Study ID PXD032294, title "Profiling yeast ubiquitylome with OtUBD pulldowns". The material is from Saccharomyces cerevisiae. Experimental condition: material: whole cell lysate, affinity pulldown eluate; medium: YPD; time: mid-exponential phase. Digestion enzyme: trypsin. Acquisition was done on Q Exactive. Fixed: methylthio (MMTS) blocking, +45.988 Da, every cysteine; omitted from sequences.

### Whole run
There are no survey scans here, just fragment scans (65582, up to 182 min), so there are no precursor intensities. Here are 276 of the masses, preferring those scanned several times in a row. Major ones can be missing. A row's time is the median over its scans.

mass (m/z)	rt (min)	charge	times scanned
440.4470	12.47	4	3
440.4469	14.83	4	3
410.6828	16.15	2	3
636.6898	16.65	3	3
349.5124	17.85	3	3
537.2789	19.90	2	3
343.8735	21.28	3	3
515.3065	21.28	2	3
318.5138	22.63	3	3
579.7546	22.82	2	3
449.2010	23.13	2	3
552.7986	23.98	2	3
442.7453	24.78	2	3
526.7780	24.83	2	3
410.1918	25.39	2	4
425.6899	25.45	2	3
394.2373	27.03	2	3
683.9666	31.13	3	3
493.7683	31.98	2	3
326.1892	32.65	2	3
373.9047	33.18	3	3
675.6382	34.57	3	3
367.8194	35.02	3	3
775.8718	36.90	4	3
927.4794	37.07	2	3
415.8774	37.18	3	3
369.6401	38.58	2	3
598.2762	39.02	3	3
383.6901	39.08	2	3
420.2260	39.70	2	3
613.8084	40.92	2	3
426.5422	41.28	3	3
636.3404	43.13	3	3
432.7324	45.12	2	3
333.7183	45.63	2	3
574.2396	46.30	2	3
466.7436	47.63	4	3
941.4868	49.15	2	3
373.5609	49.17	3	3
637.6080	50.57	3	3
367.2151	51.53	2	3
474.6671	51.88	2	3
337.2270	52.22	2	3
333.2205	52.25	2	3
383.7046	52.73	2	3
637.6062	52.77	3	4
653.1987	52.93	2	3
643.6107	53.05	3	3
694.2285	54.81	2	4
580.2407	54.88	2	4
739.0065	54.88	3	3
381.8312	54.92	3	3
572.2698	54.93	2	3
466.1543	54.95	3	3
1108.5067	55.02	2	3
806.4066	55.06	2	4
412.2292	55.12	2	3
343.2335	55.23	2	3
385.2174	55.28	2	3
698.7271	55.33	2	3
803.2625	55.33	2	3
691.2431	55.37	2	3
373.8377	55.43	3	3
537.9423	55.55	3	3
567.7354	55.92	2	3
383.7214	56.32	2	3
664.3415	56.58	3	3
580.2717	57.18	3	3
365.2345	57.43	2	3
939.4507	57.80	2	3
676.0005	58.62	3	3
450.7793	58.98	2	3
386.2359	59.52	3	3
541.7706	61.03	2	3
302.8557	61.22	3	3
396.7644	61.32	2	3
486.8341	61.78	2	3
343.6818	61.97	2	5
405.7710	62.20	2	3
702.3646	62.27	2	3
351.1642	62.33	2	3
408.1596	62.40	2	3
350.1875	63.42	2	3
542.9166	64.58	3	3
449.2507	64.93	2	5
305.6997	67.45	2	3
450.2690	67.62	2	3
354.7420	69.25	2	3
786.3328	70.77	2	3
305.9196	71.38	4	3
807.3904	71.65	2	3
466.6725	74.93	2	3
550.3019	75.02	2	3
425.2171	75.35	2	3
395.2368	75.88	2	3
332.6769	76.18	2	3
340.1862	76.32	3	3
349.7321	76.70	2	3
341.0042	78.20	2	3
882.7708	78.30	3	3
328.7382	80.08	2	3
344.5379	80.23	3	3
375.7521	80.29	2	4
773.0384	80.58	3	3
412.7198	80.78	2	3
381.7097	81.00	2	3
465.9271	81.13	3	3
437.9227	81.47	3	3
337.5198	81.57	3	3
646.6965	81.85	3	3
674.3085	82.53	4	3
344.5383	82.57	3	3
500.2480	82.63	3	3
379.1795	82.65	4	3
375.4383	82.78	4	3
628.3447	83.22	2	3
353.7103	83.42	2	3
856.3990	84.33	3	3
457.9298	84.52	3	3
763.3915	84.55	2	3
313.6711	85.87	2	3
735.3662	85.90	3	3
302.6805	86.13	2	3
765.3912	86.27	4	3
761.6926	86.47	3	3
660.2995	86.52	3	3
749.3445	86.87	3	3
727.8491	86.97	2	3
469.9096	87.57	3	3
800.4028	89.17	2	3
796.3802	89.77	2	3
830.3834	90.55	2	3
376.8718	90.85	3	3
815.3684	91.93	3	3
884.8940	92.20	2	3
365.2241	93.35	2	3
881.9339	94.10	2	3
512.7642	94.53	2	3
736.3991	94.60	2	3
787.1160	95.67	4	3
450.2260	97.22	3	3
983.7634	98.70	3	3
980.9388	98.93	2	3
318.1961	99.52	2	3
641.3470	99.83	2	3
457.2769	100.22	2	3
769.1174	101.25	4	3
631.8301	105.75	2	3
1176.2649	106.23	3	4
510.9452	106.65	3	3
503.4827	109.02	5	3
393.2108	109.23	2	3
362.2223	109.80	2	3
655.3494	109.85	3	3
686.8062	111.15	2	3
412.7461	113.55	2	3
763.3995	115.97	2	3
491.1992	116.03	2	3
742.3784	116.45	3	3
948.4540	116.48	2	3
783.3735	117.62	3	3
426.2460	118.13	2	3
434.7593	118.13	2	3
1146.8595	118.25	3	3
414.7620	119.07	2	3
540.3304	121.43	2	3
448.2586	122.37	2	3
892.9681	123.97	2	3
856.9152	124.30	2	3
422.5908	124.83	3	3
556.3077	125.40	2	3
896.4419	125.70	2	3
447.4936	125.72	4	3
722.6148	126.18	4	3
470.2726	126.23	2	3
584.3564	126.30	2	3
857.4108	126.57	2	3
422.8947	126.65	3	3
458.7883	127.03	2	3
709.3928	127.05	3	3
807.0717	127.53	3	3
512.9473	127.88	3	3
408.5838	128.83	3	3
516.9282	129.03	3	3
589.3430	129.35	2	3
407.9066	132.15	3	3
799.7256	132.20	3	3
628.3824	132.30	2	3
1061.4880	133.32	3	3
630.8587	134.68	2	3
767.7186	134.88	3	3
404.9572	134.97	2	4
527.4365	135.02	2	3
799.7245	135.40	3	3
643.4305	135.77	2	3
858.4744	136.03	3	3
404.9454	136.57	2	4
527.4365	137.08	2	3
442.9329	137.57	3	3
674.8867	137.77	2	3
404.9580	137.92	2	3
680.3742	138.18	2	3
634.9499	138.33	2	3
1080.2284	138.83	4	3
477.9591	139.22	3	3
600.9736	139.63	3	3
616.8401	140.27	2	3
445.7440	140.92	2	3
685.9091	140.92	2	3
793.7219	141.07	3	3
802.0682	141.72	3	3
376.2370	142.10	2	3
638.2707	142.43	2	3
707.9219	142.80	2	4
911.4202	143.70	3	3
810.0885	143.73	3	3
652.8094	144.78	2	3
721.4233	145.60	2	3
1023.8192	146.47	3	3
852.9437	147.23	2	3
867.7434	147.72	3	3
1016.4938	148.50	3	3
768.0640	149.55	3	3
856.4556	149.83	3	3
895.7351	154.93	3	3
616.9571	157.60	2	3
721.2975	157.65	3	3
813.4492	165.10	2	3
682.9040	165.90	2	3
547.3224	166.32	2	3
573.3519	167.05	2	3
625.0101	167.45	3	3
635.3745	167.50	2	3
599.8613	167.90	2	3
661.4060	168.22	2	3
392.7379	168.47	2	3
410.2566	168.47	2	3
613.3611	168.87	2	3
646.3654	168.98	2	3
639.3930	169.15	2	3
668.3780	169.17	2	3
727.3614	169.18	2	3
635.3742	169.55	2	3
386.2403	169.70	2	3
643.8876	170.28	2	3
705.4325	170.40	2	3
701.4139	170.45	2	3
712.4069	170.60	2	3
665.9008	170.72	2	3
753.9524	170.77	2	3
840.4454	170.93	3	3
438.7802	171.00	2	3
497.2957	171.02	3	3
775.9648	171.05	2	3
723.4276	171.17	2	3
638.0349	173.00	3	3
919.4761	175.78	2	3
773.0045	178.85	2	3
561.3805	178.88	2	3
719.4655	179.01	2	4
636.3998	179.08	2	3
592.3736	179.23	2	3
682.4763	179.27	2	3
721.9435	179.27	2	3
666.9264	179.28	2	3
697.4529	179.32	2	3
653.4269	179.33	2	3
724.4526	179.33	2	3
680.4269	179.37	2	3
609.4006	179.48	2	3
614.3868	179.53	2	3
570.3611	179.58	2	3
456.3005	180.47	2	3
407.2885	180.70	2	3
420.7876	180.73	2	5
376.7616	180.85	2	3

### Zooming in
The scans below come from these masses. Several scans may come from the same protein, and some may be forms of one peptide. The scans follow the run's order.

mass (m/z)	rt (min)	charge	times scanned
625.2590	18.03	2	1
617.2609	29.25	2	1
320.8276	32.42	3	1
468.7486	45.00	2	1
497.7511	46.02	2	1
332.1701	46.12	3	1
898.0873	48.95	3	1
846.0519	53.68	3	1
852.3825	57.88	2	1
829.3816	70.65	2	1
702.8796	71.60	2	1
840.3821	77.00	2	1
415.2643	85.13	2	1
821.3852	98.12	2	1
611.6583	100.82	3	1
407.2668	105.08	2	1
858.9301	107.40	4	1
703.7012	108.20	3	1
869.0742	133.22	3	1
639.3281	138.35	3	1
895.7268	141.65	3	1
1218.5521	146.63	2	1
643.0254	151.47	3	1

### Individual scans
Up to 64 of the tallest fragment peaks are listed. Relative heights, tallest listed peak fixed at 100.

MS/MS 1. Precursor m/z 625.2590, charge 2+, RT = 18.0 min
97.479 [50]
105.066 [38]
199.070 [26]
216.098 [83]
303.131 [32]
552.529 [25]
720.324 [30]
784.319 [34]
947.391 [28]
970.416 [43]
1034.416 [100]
Candidates:
1. SQSYSSSNM[Oxidation]SR, 90%
Protein: SRP-independent targeting protein 1 (SND1, Q04007)
Fragment assignments: 1034.416 = y9+, 216.098 = b2+, 970.416 = y9-CH4SO+, 784.319 = y7+, 303.131 = b3+, 720.324 = y7-CH4SO+, 947.391 = y8+, 199.070 = b2-NH3+

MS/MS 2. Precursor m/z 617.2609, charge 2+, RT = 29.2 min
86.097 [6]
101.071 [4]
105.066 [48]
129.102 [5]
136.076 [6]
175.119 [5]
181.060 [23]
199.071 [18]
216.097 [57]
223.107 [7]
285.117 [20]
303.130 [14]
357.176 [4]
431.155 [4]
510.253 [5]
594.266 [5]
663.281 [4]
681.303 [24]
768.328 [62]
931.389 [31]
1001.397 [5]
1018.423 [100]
Compared with scan 1, this peptide measures about 16.00 Da lighter. The peaks in common include that scan's b2+ and b3+. Moved by the same mass: scan 1's y7+ to 768.328, y8+ to 931.389, y9+ to 1018.423.
Candidates:
1. SQSYSSSNMSR, 99%
Protein: SRP-independent targeting protein 1 (SND1, Q04007)
Fragment assignments: 1018.423 = y9+, 768.328 = y7+, 216.097 = b2+, 931.389 = y8+, 681.303 = y6+, 285.117 = b3-H2O+, 199.071 = b2-NH3+, 303.130 = b3+, 136.076 = imm(Y), 1001.397 = y9-NH3+, 175.119 = y1+, 594.266 = y5+, 663.281 = y6-H2O+, 101.071 = imm(Q)

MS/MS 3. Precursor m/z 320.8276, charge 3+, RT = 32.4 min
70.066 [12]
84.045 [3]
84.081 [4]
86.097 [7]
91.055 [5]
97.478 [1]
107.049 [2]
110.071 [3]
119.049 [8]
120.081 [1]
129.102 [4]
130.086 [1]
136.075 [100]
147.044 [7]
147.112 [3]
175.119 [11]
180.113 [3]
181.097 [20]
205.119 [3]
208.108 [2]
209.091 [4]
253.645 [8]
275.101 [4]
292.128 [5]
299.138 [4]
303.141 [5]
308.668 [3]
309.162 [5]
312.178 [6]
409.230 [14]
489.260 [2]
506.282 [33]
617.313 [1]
Candidates:
1. YYQPPHR, 98%
Protein: Coatomer subunit zeta (RET3, P53600)
Fragment assignments: 136.075 = imm(Y), 506.282 = y4+, 409.230 = y3+, 70.066 = imm(P), 175.119 = y1+, 253.645 = y4++, 312.178 = y2+, 292.128 = int. YQ, 309.162 = y5-NH3++, 299.138 = a2+, 84.045 = imm(Q-NH3), 205.119 = y3++, 110.071 = imm(H), 489.260 = y4-NH3+, 617.313 = y5-NH3+

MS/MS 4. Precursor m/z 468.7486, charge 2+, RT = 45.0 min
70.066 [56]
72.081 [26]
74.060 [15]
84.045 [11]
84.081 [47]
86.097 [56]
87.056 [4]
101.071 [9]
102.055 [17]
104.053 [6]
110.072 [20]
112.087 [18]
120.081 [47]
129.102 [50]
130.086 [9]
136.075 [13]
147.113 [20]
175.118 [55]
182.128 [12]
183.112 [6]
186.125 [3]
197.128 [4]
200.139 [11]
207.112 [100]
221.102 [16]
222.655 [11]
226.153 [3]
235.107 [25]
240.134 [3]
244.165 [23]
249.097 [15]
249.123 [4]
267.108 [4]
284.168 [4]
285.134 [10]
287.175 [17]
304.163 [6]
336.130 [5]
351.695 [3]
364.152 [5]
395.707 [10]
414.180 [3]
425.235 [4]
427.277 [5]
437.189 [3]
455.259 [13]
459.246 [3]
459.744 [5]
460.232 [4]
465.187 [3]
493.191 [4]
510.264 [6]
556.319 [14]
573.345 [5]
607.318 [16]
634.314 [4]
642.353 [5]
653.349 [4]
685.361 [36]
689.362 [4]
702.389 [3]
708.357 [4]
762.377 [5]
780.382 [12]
Candidates:
1. SFEELRR, 95%
Protein: SRP-independent targeting protein 1 (SND1, Q04007)
Fragment assignments: 207.112 = a2+, 86.097 = imm(L/I), 175.118 = y1+, 120.081 = imm(F), 685.361 = y5-NH3+, 235.107 = b2+, 112.087 = imm(R-NH3), 287.175 = y4++, 102.055 = imm(E), 556.319 = y4-NH3+, 84.045 = imm(E-H2O), 427.277 = y3-NH3+, 364.152 = b3+, 762.377 = b6+, 459.744 = prec-H2O++, 573.345 = y4+, 425.235 = y6++, 460.232 = prec-NH3++, 493.191 = b4+, 351.695 = y5++, 702.389 = y5+

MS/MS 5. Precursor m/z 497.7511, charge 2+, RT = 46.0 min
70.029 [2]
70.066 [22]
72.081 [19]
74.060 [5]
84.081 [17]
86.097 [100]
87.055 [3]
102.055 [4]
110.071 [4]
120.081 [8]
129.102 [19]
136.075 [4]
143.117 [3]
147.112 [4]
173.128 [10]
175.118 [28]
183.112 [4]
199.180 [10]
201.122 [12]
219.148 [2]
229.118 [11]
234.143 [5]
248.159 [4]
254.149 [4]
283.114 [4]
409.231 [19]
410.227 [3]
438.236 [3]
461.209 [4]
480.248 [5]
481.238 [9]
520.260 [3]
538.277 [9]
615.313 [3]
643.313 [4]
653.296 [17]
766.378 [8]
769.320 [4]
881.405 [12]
Candidates:
1. IDIDEPHR, 99%
Protein: pH-response regulator protein palF/RIM8 (RIM8, P53179)
Fragment assignments: 86.097 = imm(L/I), 175.118 = y1+, 70.066 = imm(P), 409.231 = y3+, 653.296 = y5+, 881.405 = y7+, 201.122 = a2+, 229.118 = b2+, 538.277 = y4+, 766.378 = y6+, 102.055 = imm(E), 110.071 = imm(H), 520.260 = y4-H2O+

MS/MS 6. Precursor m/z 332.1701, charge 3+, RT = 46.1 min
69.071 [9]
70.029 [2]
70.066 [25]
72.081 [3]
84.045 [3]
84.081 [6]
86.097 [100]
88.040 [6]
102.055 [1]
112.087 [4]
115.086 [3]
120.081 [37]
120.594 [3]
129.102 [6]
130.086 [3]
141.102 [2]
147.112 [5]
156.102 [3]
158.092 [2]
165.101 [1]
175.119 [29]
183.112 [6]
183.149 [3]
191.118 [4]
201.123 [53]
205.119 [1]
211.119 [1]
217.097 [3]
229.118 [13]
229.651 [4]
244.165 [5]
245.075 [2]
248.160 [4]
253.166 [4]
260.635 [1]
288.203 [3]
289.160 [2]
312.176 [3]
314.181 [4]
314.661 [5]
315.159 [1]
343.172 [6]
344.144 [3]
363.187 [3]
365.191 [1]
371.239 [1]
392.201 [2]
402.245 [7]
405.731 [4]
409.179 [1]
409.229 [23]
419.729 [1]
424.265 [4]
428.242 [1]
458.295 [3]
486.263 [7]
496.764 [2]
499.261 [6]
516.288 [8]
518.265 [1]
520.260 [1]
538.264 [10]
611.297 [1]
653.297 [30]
Same neutral mass as scan 5, in a different charge state and at about the same time. Shared peaks include scan 5's b2+, y1+, y3+ and y5+.
Candidates:
1. IDIDEPHR, 99%
Protein: pH-response regulator protein palF/RIM8 (RIM8, P53179)
Fragment assignments: 86.097 = imm(L/I), 201.123 = a2+, 653.297 = y5+, 175.119 = y1+, 70.066 = imm(P), 409.229 = y3+, 229.118 = b2+, 88.040 = imm(D), 112.087 = imm(R-NH3), 344.144 = int. DID, 312.176 = y2+, 84.045 = imm(E-H2O), 245.075 = int. DE, 392.201 = y3-NH3+, 158.092 = y1-NH3+, 520.260 = y4-H2O+, 260.635 = y4-H2O++, 102.055 = imm(E), 205.119 = y3++

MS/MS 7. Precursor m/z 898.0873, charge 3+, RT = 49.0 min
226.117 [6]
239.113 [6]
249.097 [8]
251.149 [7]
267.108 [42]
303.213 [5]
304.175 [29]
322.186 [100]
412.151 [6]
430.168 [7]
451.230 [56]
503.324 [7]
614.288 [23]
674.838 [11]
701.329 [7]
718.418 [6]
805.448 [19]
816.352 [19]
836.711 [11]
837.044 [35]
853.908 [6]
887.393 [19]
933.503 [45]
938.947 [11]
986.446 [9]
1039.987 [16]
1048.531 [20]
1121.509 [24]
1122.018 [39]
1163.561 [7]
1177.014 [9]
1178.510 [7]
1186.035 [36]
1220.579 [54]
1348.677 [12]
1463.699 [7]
Candidates:
1. ALHEYSDAVNEDKGDDQSNTSLKR, 99%
Protein: SRP-independent targeting protein 1 (SND1, Q04007)
Fragment assignments: 322.186 = b3+, 451.230 = b4+, 1220.579 = y11+, 933.503 = y8+, 267.108 = int. HE, 1122.018 = y20++ isotope, 1186.035 = y21++, 304.175 = b3-H2O+, 1121.509 = y20++, 614.288 = b5+, 1048.531 = y9+, 887.393 = b8+, 805.448 = y7+, 816.352 = b7+, 1039.987 = y19++, 1348.677 = y12+, 674.838 = y12++, 836.711 = y22+++, 938.947 = y17++, 1177.014 = y21-H2O++, 986.446 = b9+, 249.097 = int. HE-H2O, 251.149 = int. LH, 1163.561 = y10+, 701.329 = b6+, 1463.699 = y13+, 503.324 = y4+, 430.168 = int. HEY, 226.117 = b4++, 853.908 = y15++, 239.113 = int. HE-CO, 718.418 = y6+, 303.213 = y2+

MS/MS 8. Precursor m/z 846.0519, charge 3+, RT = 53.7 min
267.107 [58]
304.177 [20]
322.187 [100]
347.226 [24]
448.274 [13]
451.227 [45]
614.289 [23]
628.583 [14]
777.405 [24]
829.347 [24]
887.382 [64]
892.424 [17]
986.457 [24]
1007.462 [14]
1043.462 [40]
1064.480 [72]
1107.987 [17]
Relative to scan 7, this peptide measures about 156.11 Da lighter. Shared peaks include scan 7's b3+, b4+, b5+, b8+ and b9+. Moved by the same mass: scan 7's y4+ to 347.226 (y3+ here), y8+ to 777.405 (y7+ here), y9+ to 892.424 (y8+ here), y10+ to 1007.462 (y9+ here), y11+ to 1064.480 (y10+ here).
Candidates:
1. ALHEYSDAVNEDKGDDQSNTSLK, 99%
Protein: SRP-independent targeting protein 1 (SND1, Q04007)
Fragment assignments: 322.187 = b3+, 1064.480 = y10+, 887.382 = b8+, 267.107 = int. HE, 451.227 = b4+, 1043.462 = y19++, 347.226 = y3+, 986.457 = b9+, 777.405 = y7+, 614.289 = b5+, 304.177 = b3-H2O+, 1107.987 = y20++, 892.424 = y8+, 1007.462 = y9+, 448.274 = y4+

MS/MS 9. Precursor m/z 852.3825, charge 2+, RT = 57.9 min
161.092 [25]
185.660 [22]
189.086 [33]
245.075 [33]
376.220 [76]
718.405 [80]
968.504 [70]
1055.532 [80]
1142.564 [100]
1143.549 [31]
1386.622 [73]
Candidates:
1. STEDESSSYTQLTQK, 99%
Protein: pH-response regulator protein palF/RIM8 (RIM8, P53179)
Fragment assignments: 1142.564 = y10+, 1055.532 = y9+, 718.405 = y6+, 376.220 = y3+, 1386.622 = y12+, 968.504 = y8+, 189.086 = b2+, 245.075 = int. ED, 161.092 = a2+

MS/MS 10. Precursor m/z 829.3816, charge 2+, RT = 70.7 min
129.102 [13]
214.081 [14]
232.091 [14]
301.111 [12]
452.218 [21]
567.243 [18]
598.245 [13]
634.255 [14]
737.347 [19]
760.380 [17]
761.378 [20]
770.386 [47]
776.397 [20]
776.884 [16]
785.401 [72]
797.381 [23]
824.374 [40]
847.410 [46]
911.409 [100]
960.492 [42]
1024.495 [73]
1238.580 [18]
Candidates:
1. SGSSTDVLSSGIDSM[Oxidation]AK, 99%
Protein: SRP-independent targeting protein 1 (SND1, Q04007)
Fragment assignments: 911.409 = y9+, 1024.495 = y10+, 847.410 = y9-CH4SO+, 960.492 = y10-CH4SO+, 824.374 = y8+, 797.381 = prec-CH4SO++, 452.218 = y4+, 737.347 = y7+, 567.243 = y5+, 1238.580 = y12+, 760.380 = y8-CH4SO+, 214.081 = b3-H2O+, 232.091 = b3+, 129.102 = y1-H2O+, 301.111 = b4-H2O+

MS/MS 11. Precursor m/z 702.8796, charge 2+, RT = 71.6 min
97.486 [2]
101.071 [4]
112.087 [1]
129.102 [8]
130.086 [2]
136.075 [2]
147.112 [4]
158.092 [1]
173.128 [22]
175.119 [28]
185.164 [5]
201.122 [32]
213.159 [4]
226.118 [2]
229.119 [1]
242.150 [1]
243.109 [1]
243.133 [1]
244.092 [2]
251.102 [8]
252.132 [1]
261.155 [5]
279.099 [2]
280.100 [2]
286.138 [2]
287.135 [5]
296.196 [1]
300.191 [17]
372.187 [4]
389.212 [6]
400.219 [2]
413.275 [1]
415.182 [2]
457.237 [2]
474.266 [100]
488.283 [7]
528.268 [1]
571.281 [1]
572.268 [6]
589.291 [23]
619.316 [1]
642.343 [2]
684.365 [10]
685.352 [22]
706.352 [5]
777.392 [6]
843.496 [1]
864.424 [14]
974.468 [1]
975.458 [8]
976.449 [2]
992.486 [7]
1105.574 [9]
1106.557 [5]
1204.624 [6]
Candidates:
1. TVVLQSASMVQNK, 99%
Protein: pH-response regulator protein palF/RIM8 (RIM8, P53179)
Fragment assignments: 201.122 = b2+, 173.128 = a2+, 300.191 = b3+, 864.424 = y8+, 1105.574 = y10+, 129.102 = y1-H2O+, 975.458 = y9-NH3+, 992.486 = y9+, 488.283 = y4+, 777.392 = y7+, 1204.624 = y11+, 389.212 = y3+, 706.352 = y6+, 287.135 = int. QSA, 261.155 = y2+, 372.187 = y3-NH3+, 147.112 = y1+, 101.071 = imm(Q), 400.219 = int. LQSA, 130.086 = y1-NH3+, 619.316 = y5+, 974.468 = y9-H2O+, 413.275 = b4+

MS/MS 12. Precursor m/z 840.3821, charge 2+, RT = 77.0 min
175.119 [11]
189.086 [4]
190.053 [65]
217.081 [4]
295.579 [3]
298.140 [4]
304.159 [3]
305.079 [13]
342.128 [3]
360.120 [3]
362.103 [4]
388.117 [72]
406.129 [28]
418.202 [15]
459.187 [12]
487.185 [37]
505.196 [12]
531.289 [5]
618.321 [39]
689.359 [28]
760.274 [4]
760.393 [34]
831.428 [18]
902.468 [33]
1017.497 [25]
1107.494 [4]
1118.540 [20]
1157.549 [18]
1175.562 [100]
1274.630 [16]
Candidates:
1. [Acetyl]-M[Oxidation]DTVGTDAAAASINER, 99%
Protein: SRP-independent targeting protein 1 (SND1, Q04007)
Fragment assignments: 1175.562 = y12+, 388.117 = b3-H2O+, 190.053 = b1+, 618.321 = y5+, 487.185 = b4-H2O+, 760.393 = y7+, 902.468 = y9+, 689.359 = y6+, 406.129 = b3+, 1017.497 = y10+, 1118.540 = y11+, 1157.549 = y12-H2O+, 831.428 = y8+, 1274.630 = y13+, 418.202 = y3+, 305.079 = b2+, 505.196 = b4+, 175.119 = y1+, 531.289 = y4+, 189.086 = int. DT-CO, 217.081 = int. DT, 760.274 = b7-H2O+, 342.128 = b3-CH4SO+, 304.159 = y2+

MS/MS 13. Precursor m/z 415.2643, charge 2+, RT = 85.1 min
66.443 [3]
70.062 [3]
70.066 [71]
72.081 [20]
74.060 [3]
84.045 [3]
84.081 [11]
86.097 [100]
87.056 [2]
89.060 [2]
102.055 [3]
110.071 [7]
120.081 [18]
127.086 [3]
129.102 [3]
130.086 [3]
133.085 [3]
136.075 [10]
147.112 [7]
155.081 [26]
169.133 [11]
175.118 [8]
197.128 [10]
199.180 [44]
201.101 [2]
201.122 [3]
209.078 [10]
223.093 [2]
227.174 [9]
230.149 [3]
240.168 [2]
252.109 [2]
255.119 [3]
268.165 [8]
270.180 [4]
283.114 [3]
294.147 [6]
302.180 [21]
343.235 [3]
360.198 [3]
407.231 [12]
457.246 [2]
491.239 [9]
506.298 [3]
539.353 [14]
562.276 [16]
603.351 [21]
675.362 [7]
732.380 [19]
Candidates:
1. LLPVLM[Oxidation]K, 99%
Protein: Phosphatidylglycerol phospholipase C (PGC1, Q08959)
Fragment assignments: 86.097 = imm(L/I), 70.066 = imm(P), 199.180 = a2+, 302.180 = y5++, 603.351 = y5+, 72.081 = imm(V), 539.353 = y5-CH4SO+, 407.231 = y3+, 84.081 = imm(K-NH3), 169.133 = int. PV-CO, 197.128 = int. PV, 227.174 = b2+, 147.112 = y1+, 294.147 = y2+, 270.180 = y5-CH4SO++, 130.086 = y1-NH3+, 343.235 = y3-CH4SO+, 129.102 = y1-H2O+, 230.149 = y2-CH4SO+, 506.298 = y4+, 457.246 = int. PVLM[Oxidation]

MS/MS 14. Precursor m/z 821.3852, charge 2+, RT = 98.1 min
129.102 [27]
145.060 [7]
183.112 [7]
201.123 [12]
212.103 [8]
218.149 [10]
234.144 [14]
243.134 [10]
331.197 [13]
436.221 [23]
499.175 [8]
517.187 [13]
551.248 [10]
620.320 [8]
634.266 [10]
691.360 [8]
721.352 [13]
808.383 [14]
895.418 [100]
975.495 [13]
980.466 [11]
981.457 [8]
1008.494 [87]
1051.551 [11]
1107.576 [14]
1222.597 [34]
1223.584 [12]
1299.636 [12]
Compared with scan 10, this peptide measures about 15.99 Da lighter. Moved by the same mass: that scan's y4+ to 436.221, y5+ to 551.248, y7+ to 721.352, y8+ to 808.383, y9+ to 895.418.
Candidates:
1. SGSSTDVLSSGIDSMAK, 99%
Protein: SRP-independent targeting protein 1 (SND1, Q04007)
Fragment assignments: 895.418 = y9+, 1008.494 = y10+, 1222.597 = y12+, 129.102 = y1-H2O+, 436.221 = y4+, 808.383 = y8+, 1107.576 = y11+, 721.352 = y7+, 517.187 = b6-H2O+, 201.123 = y2-NH3+, 218.149 = y2+, 551.248 = y5+, 634.266 = b7+, 145.060 = b2+

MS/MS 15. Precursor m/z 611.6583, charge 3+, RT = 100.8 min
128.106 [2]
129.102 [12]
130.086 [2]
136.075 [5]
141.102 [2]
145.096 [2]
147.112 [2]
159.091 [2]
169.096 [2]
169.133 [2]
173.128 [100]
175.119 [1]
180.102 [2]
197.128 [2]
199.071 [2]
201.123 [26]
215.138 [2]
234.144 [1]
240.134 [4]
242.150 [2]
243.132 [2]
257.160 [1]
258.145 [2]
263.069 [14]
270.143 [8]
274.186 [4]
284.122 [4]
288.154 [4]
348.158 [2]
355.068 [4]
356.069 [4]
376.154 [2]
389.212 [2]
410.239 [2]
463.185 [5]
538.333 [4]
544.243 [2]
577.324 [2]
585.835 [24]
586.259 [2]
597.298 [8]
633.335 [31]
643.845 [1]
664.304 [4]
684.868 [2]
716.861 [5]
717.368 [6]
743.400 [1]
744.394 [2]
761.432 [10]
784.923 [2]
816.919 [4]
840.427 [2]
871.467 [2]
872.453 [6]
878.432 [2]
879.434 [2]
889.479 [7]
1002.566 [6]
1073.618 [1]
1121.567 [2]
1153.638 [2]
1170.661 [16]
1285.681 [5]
Candidates:
1. SLSLM[Oxidation]DPALQKPFNQK, 99%
Protein: SRP-independent targeting protein 1 (SND1, Q04007)
Fragment assignments: 173.128 = a2+, 633.335 = y5+, 201.123 = b2+, 585.835 = y10++, 1170.661 = y10+, 263.069 = int. M[Oxidation]D, 129.102 = y1-H2O+, 761.432 = y6+, 270.143 = b3-H2O+, 889.479 = y7+, 1002.566 = y8+, 717.368 = y12++ isotope, 872.453 = y7-NH3+, 1285.681 = y11+, 463.185 = int. SLM[Oxidation]D, 716.861 = y12++, 288.154 = b3+, 284.122 = int. DPA, 538.333 = int. PALQK, 816.919 = y14++, 169.096 = int. PA, 130.086 = y1-NH3+, 258.145 = y2-NH3+, 784.923 = y14-CH4SO++, 389.212 = y3+, 1153.638 = y10-NH3+, 147.112 = y1+, 577.324 = y10-NH3++, 376.154 = int. LM[Oxidation]D, 348.158 = int. SLM[Oxidation], 684.868 = y12-CH4SO++, 242.150 = int. LQ, 410.239 = int. PALQ, 141.102 = int. PA-CO, 744.394 = y6-NH3+, 1073.618 = y9+, 257.160 = y2-H2O+

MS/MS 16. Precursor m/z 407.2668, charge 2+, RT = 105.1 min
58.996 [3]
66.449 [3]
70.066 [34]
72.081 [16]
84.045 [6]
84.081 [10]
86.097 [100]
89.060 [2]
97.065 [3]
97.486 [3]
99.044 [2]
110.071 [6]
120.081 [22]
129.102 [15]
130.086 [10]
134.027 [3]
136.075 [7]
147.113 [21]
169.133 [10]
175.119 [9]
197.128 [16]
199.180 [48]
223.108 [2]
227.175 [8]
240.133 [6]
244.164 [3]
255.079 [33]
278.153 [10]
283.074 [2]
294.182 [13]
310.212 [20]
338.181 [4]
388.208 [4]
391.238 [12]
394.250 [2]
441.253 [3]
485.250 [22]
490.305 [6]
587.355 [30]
Compared with scan 13, this peptide measures about 16.00 Da lighter. The peaks in common include scan 13's b2+ and y1+. Shifted by that mass, divided by the ion's charge: that scan's y2+ to 278.153, y3+ to 391.238, y4+ to 490.305, y5+ to 587.355, y5++ to 294.182.
Candidates:
1. LLPVLMK, 99%
Protein: Phosphatidylglycerol phospholipase C (PGC1, Q08959)
Fragment assignments: 86.097 = imm(L/I), 199.180 = a2+, 70.066 = imm(P), 587.355 = y5+, 147.113 = y1+, 310.212 = int. LPV, 197.128 = int. PV, 72.081 = imm(V), 129.102 = y1-H2O+, 294.182 = y5++, 391.238 = y3+, 278.153 = y2+, 84.081 = imm(K-NH3), 130.086 = y1-NH3+, 169.133 = int. PV-CO, 227.175 = b2+, 490.305 = y4+, 441.253 = int. PVLM

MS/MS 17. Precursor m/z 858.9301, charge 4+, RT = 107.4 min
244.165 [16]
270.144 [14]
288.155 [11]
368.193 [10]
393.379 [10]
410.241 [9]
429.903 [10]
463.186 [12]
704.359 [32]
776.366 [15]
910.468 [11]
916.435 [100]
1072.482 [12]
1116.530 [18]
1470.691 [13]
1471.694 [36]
Candidates:
1. SLSLM[Oxidation]DPALQKPFNQKFPNSQQPDSAGASSPK with an M+1 precursor, 60%
Protein: SRP-independent targeting protein 1 (SND1, Q04007), if the peptide is right
Fragment assignments: 916.435 = y10+, 1471.694 = y15+ isotope, 704.359 = y8+, 1116.530 = y21++, 244.165 = y2+, 270.144 = b3-H2O+, 1470.691 = y15+, 463.186 = int. SLM[Oxidation]D, 288.155 = b3+, 410.241 = int. PALQ

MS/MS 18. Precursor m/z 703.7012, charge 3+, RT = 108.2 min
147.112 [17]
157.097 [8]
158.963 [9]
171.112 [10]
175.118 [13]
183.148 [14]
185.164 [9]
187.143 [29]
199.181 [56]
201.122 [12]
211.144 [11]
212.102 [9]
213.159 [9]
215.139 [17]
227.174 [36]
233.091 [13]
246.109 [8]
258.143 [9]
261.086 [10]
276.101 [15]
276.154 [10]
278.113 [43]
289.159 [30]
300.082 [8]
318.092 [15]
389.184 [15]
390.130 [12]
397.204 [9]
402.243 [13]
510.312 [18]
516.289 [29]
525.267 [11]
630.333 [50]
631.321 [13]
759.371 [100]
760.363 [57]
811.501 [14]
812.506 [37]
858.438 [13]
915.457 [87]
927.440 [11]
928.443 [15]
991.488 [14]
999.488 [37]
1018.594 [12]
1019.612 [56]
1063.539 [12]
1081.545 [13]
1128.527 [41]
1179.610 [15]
Candidates:
1. IIGTPIGEQN[Deamidated]GLGVENNINR, 85%
2. IIGTPIGEQ[Deamidated]NGLGVENNINR, 5%
Protein: pH-response regulator protein palF/RIM8 (RIM8, P53179)
Fragment assignments, taking the likeliest candidate: 759.371 = y6+, 915.457 = y8+, 199.181 = a2+, 630.333 = y5+, 227.174 = b2+, 289.159 = y2+, 516.289 = y4+, 183.148 = int. PI-CO, 402.243 = y3+, 858.438 = y7+, 175.118 = y1+, 1081.545 = b11+, 1063.539 = b11-H2O+, 525.267 = int. PIGEQ, 211.144 = int. PI, 171.112 = int. IG, 397.204 = int. PIGE, 157.097 = int. GV

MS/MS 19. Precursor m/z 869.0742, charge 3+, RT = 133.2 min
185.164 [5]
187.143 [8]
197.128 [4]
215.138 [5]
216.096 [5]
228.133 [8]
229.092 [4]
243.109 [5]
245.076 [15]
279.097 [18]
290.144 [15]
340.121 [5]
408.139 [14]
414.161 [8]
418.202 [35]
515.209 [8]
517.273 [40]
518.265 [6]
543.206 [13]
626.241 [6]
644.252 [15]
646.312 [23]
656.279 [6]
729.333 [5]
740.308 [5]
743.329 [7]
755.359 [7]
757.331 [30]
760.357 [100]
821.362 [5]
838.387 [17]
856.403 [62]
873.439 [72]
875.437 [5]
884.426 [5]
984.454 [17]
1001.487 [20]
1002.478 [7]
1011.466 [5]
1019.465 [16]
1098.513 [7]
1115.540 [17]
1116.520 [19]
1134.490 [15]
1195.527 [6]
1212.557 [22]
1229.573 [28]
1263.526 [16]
Candidates:
1. TPSNDELVYDELNNQINEVQDR, 99%
Protein: SRP-independent targeting protein 1 (SND1, Q04007)
Fragment assignments: 760.357 = y6+, 873.439 = y7+, 856.403 = b8+, 517.273 = y4+, 418.202 = y3+, 757.331 = b7+, 1229.573 = y10+, 646.312 = y5+, 1212.557 = y10-NH3+, 1001.487 = y8+, 279.097 = int. YD, 1115.540 = y9+, 838.387 = b8-H2O+, 1263.526 = b11+, 1019.465 = b9+, 245.076 = int. DE, 644.252 = b6+, 1134.490 = b10+, 290.144 = y2+, 408.139 = int. YDE, 543.206 = int. PSNDE, 515.209 = b5+, 414.161 = int. PSND, 228.133 = int. LN, 743.329 = y6-NH3+, 1098.513 = y9-NH3+, 1195.527 = y20-NH3++, 626.241 = b6-H2O+, 729.333 = a7+, 740.308 = b7-NH3+, 243.109 = int. NQ, 229.092 = int. NN

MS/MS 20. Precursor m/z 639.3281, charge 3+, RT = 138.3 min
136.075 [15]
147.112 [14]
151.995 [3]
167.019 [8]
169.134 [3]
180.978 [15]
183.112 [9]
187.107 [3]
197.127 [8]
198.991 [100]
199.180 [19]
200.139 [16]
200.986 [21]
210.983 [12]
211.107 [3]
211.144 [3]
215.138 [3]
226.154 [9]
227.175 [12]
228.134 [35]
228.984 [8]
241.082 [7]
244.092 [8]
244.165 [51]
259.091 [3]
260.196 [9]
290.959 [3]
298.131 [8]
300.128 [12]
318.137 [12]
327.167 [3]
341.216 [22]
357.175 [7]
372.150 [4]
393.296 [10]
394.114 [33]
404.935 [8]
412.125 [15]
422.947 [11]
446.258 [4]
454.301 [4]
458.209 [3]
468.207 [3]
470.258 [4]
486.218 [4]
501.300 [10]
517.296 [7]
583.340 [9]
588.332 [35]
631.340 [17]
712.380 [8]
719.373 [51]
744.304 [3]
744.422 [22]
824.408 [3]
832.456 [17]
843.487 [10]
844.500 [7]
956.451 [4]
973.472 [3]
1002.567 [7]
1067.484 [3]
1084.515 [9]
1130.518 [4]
Candidates:
1. LLNLEEEDQIMSGSLPK, 50%
2. LLNLEEEDQIMSGSIPK, 50%
I/L variants: identical fragment masses.
Protein: SRP-independent targeting protein 1 (SND1, Q04007)
Fragment assignments, taking the likeliest candidate: 719.373 = y7+, 244.165 = y2+, 588.332 = y6+, 341.216 = b3+, 199.180 = a2+, 832.456 = y8+, 147.112 = y1+, 227.175 = b2+, 501.300 = y5+, 583.340 = b5+, 226.154 = y2-H2O+, 1084.515 = b9+, 712.380 = b6+, 357.175 = int. NLE, 956.451 = b8+, 470.258 = int. LNLE, 454.301 = b4+, 486.218 = int. NLEE, 1067.484 = b9-NH3+

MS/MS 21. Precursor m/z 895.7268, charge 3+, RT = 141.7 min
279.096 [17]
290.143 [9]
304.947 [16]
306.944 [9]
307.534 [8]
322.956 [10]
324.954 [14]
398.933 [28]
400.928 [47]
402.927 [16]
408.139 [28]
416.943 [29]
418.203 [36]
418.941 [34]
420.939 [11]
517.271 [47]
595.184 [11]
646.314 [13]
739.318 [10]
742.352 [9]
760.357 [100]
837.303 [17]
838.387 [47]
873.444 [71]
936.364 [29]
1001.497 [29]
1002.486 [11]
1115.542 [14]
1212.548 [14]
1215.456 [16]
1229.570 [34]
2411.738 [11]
Relative to scan 19, this peptide measures about 79.96 Da heavier. Recurring here: scan 19's y3+, y4+, y5+, y6+, y7+, y8+, y9+ and y10+. Moved by the same mass: scan 19's b7+ to 837.303, b8+ to 936.364.
Candidates:
1. T[Phospho]PSNDELVYDELNNQINEVQDR, 75%
2. TPS[Phospho]NDELVYDELNNQINEVQDR, 20%
The site of the modification is ambiguous.
Protein: SRP-independent targeting protein 1 (SND1, Q04007)
Fragment assignments, taking the likeliest candidate: 760.357 = y6+, 873.444 = y7+, 517.271 = y4+, 838.387 = b8-H3PO4+, 418.203 = y3+, 1229.570 = y10+, 936.364 = b8+, 1001.497 = y8+, 408.139 = int. YDE, 837.303 = b7+, 279.096 = int. YD, 1212.548 = y10-NH3+, 1115.542 = y9+, 646.314 = y5+, 595.184 = b5+, 739.318 = b7-H3PO4+, 290.143 = y2+, 742.352 = y6-H2O+

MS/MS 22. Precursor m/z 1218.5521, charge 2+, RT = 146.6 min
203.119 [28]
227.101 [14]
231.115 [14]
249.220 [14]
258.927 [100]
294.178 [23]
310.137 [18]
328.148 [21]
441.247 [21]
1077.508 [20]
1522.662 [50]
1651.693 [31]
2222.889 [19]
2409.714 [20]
Candidates:
1. MVNPETLENDSEGYESSIFFK, 90%
Protein: pH-response regulator protein palF/RIM8 (RIM8, P53179)
Fragment assignments: 1522.662 = y13+, 1651.693 = y14+, 203.119 = a2+, 294.178 = y2+, 328.148 = int. PET, 441.247 = y3+, 1077.508 = y9+, 310.137 = int. PET-H2O, 231.115 = b2+, 227.101 = int. PE

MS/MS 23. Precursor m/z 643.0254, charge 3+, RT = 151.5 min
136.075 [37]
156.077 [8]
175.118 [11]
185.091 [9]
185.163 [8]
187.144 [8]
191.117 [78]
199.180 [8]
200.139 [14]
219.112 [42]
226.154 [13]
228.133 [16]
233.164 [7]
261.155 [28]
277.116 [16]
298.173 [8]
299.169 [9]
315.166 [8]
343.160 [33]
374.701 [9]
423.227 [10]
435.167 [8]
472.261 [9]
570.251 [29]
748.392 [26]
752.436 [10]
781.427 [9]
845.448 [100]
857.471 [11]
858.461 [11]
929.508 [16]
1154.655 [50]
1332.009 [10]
Candidates:
1. NLAPSISNGLIPPEFISR with an M+2 precursor, 85%
Protein: SRP-independent targeting protein 1 (SND1, Q04007)
Fragment assignments: 845.448 = y7+, 748.392 = y6+, 228.133 = b2+, 200.139 = a2+, 175.118 = y1+, 423.227 = y7++, 374.701 = y6++, 299.169 = b3+, 315.166 = int. ISN, 298.173 = int. PSI

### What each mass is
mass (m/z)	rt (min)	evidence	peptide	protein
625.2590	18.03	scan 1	SQSYSSSNM[Oxidation]SR	SND1
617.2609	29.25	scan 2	SQSYSSSNMSR	SND1
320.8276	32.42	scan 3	YYQPPHR	RET3
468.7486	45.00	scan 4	SFEELRR	SND1
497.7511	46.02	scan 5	IDIDEPHR	RIM8
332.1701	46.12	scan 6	IDIDEPHR	RIM8
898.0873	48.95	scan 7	ALHEYSDAVNEDKGDDQSNTSLKR	SND1
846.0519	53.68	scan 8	ALHEYSDAVNEDKGDDQSNTSLK	SND1
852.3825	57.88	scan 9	STEDESSSYTQLTQK	RIM8
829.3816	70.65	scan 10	SGSSTDVLSSGIDSM[Oxidation]AK	SND1
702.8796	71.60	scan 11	TVVLQSASMVQNK	RIM8
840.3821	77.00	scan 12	[Acetyl]-M[Oxidation]DTVGTDAAAASINER	SND1
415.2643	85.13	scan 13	LLPVLM[Oxidation]K	PGC1
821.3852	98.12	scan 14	SGSSTDVLSSGIDSMAK	SND1
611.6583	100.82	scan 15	SLSLM[Oxidation]DPALQKPFNQK	SND1
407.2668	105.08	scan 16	LLPVLMK	PGC1
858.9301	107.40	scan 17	SLSLM[Oxidation]DPALQKPFNQKFPNSQQPDSAGASSPK with an M+1 precursor (uncertain)	SND1, if the peptide is right
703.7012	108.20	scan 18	IIGTPIGEQN[Deamidated]GLGVENNINR	RIM8
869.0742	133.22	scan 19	TPSNDELVYDELNNQINEVQDR	SND1
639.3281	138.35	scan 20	LLNLEEEDQIMSGSLPK (I or L uncertain)	SND1
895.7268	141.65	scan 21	T[Phospho]PSNDELVYDELNNQINEVQDR (site uncertain)	SND1
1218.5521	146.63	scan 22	MVNPETLENDSEGYESSIFFK	RIM8
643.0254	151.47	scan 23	NLAPSISNGLIPPEFISR with an M+2 precursor	SND1

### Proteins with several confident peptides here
- Scans 1, 2, 4, 7, 8, 10, 12, 14, 15, 19, 20, 21 and 23: 10 peptides of SRP-independent targeting protein 1 (SND1, Q04007). These scans cover residues 1-16, 284-307, 390-400, 410-431, 513-529, 540-555, 616-633, 706-712 and 760-776 of its 877 residues. Scan 17 may belong here too.
- Scans 5, 6, 9, 11, 18 and 22: 5 peptides of pH-response regulator protein palF/RIM8 (RIM8, P53179). These scans cover residues 41-48, 210-222, 226-240, 388-407 and 415-435 of its 542 residues.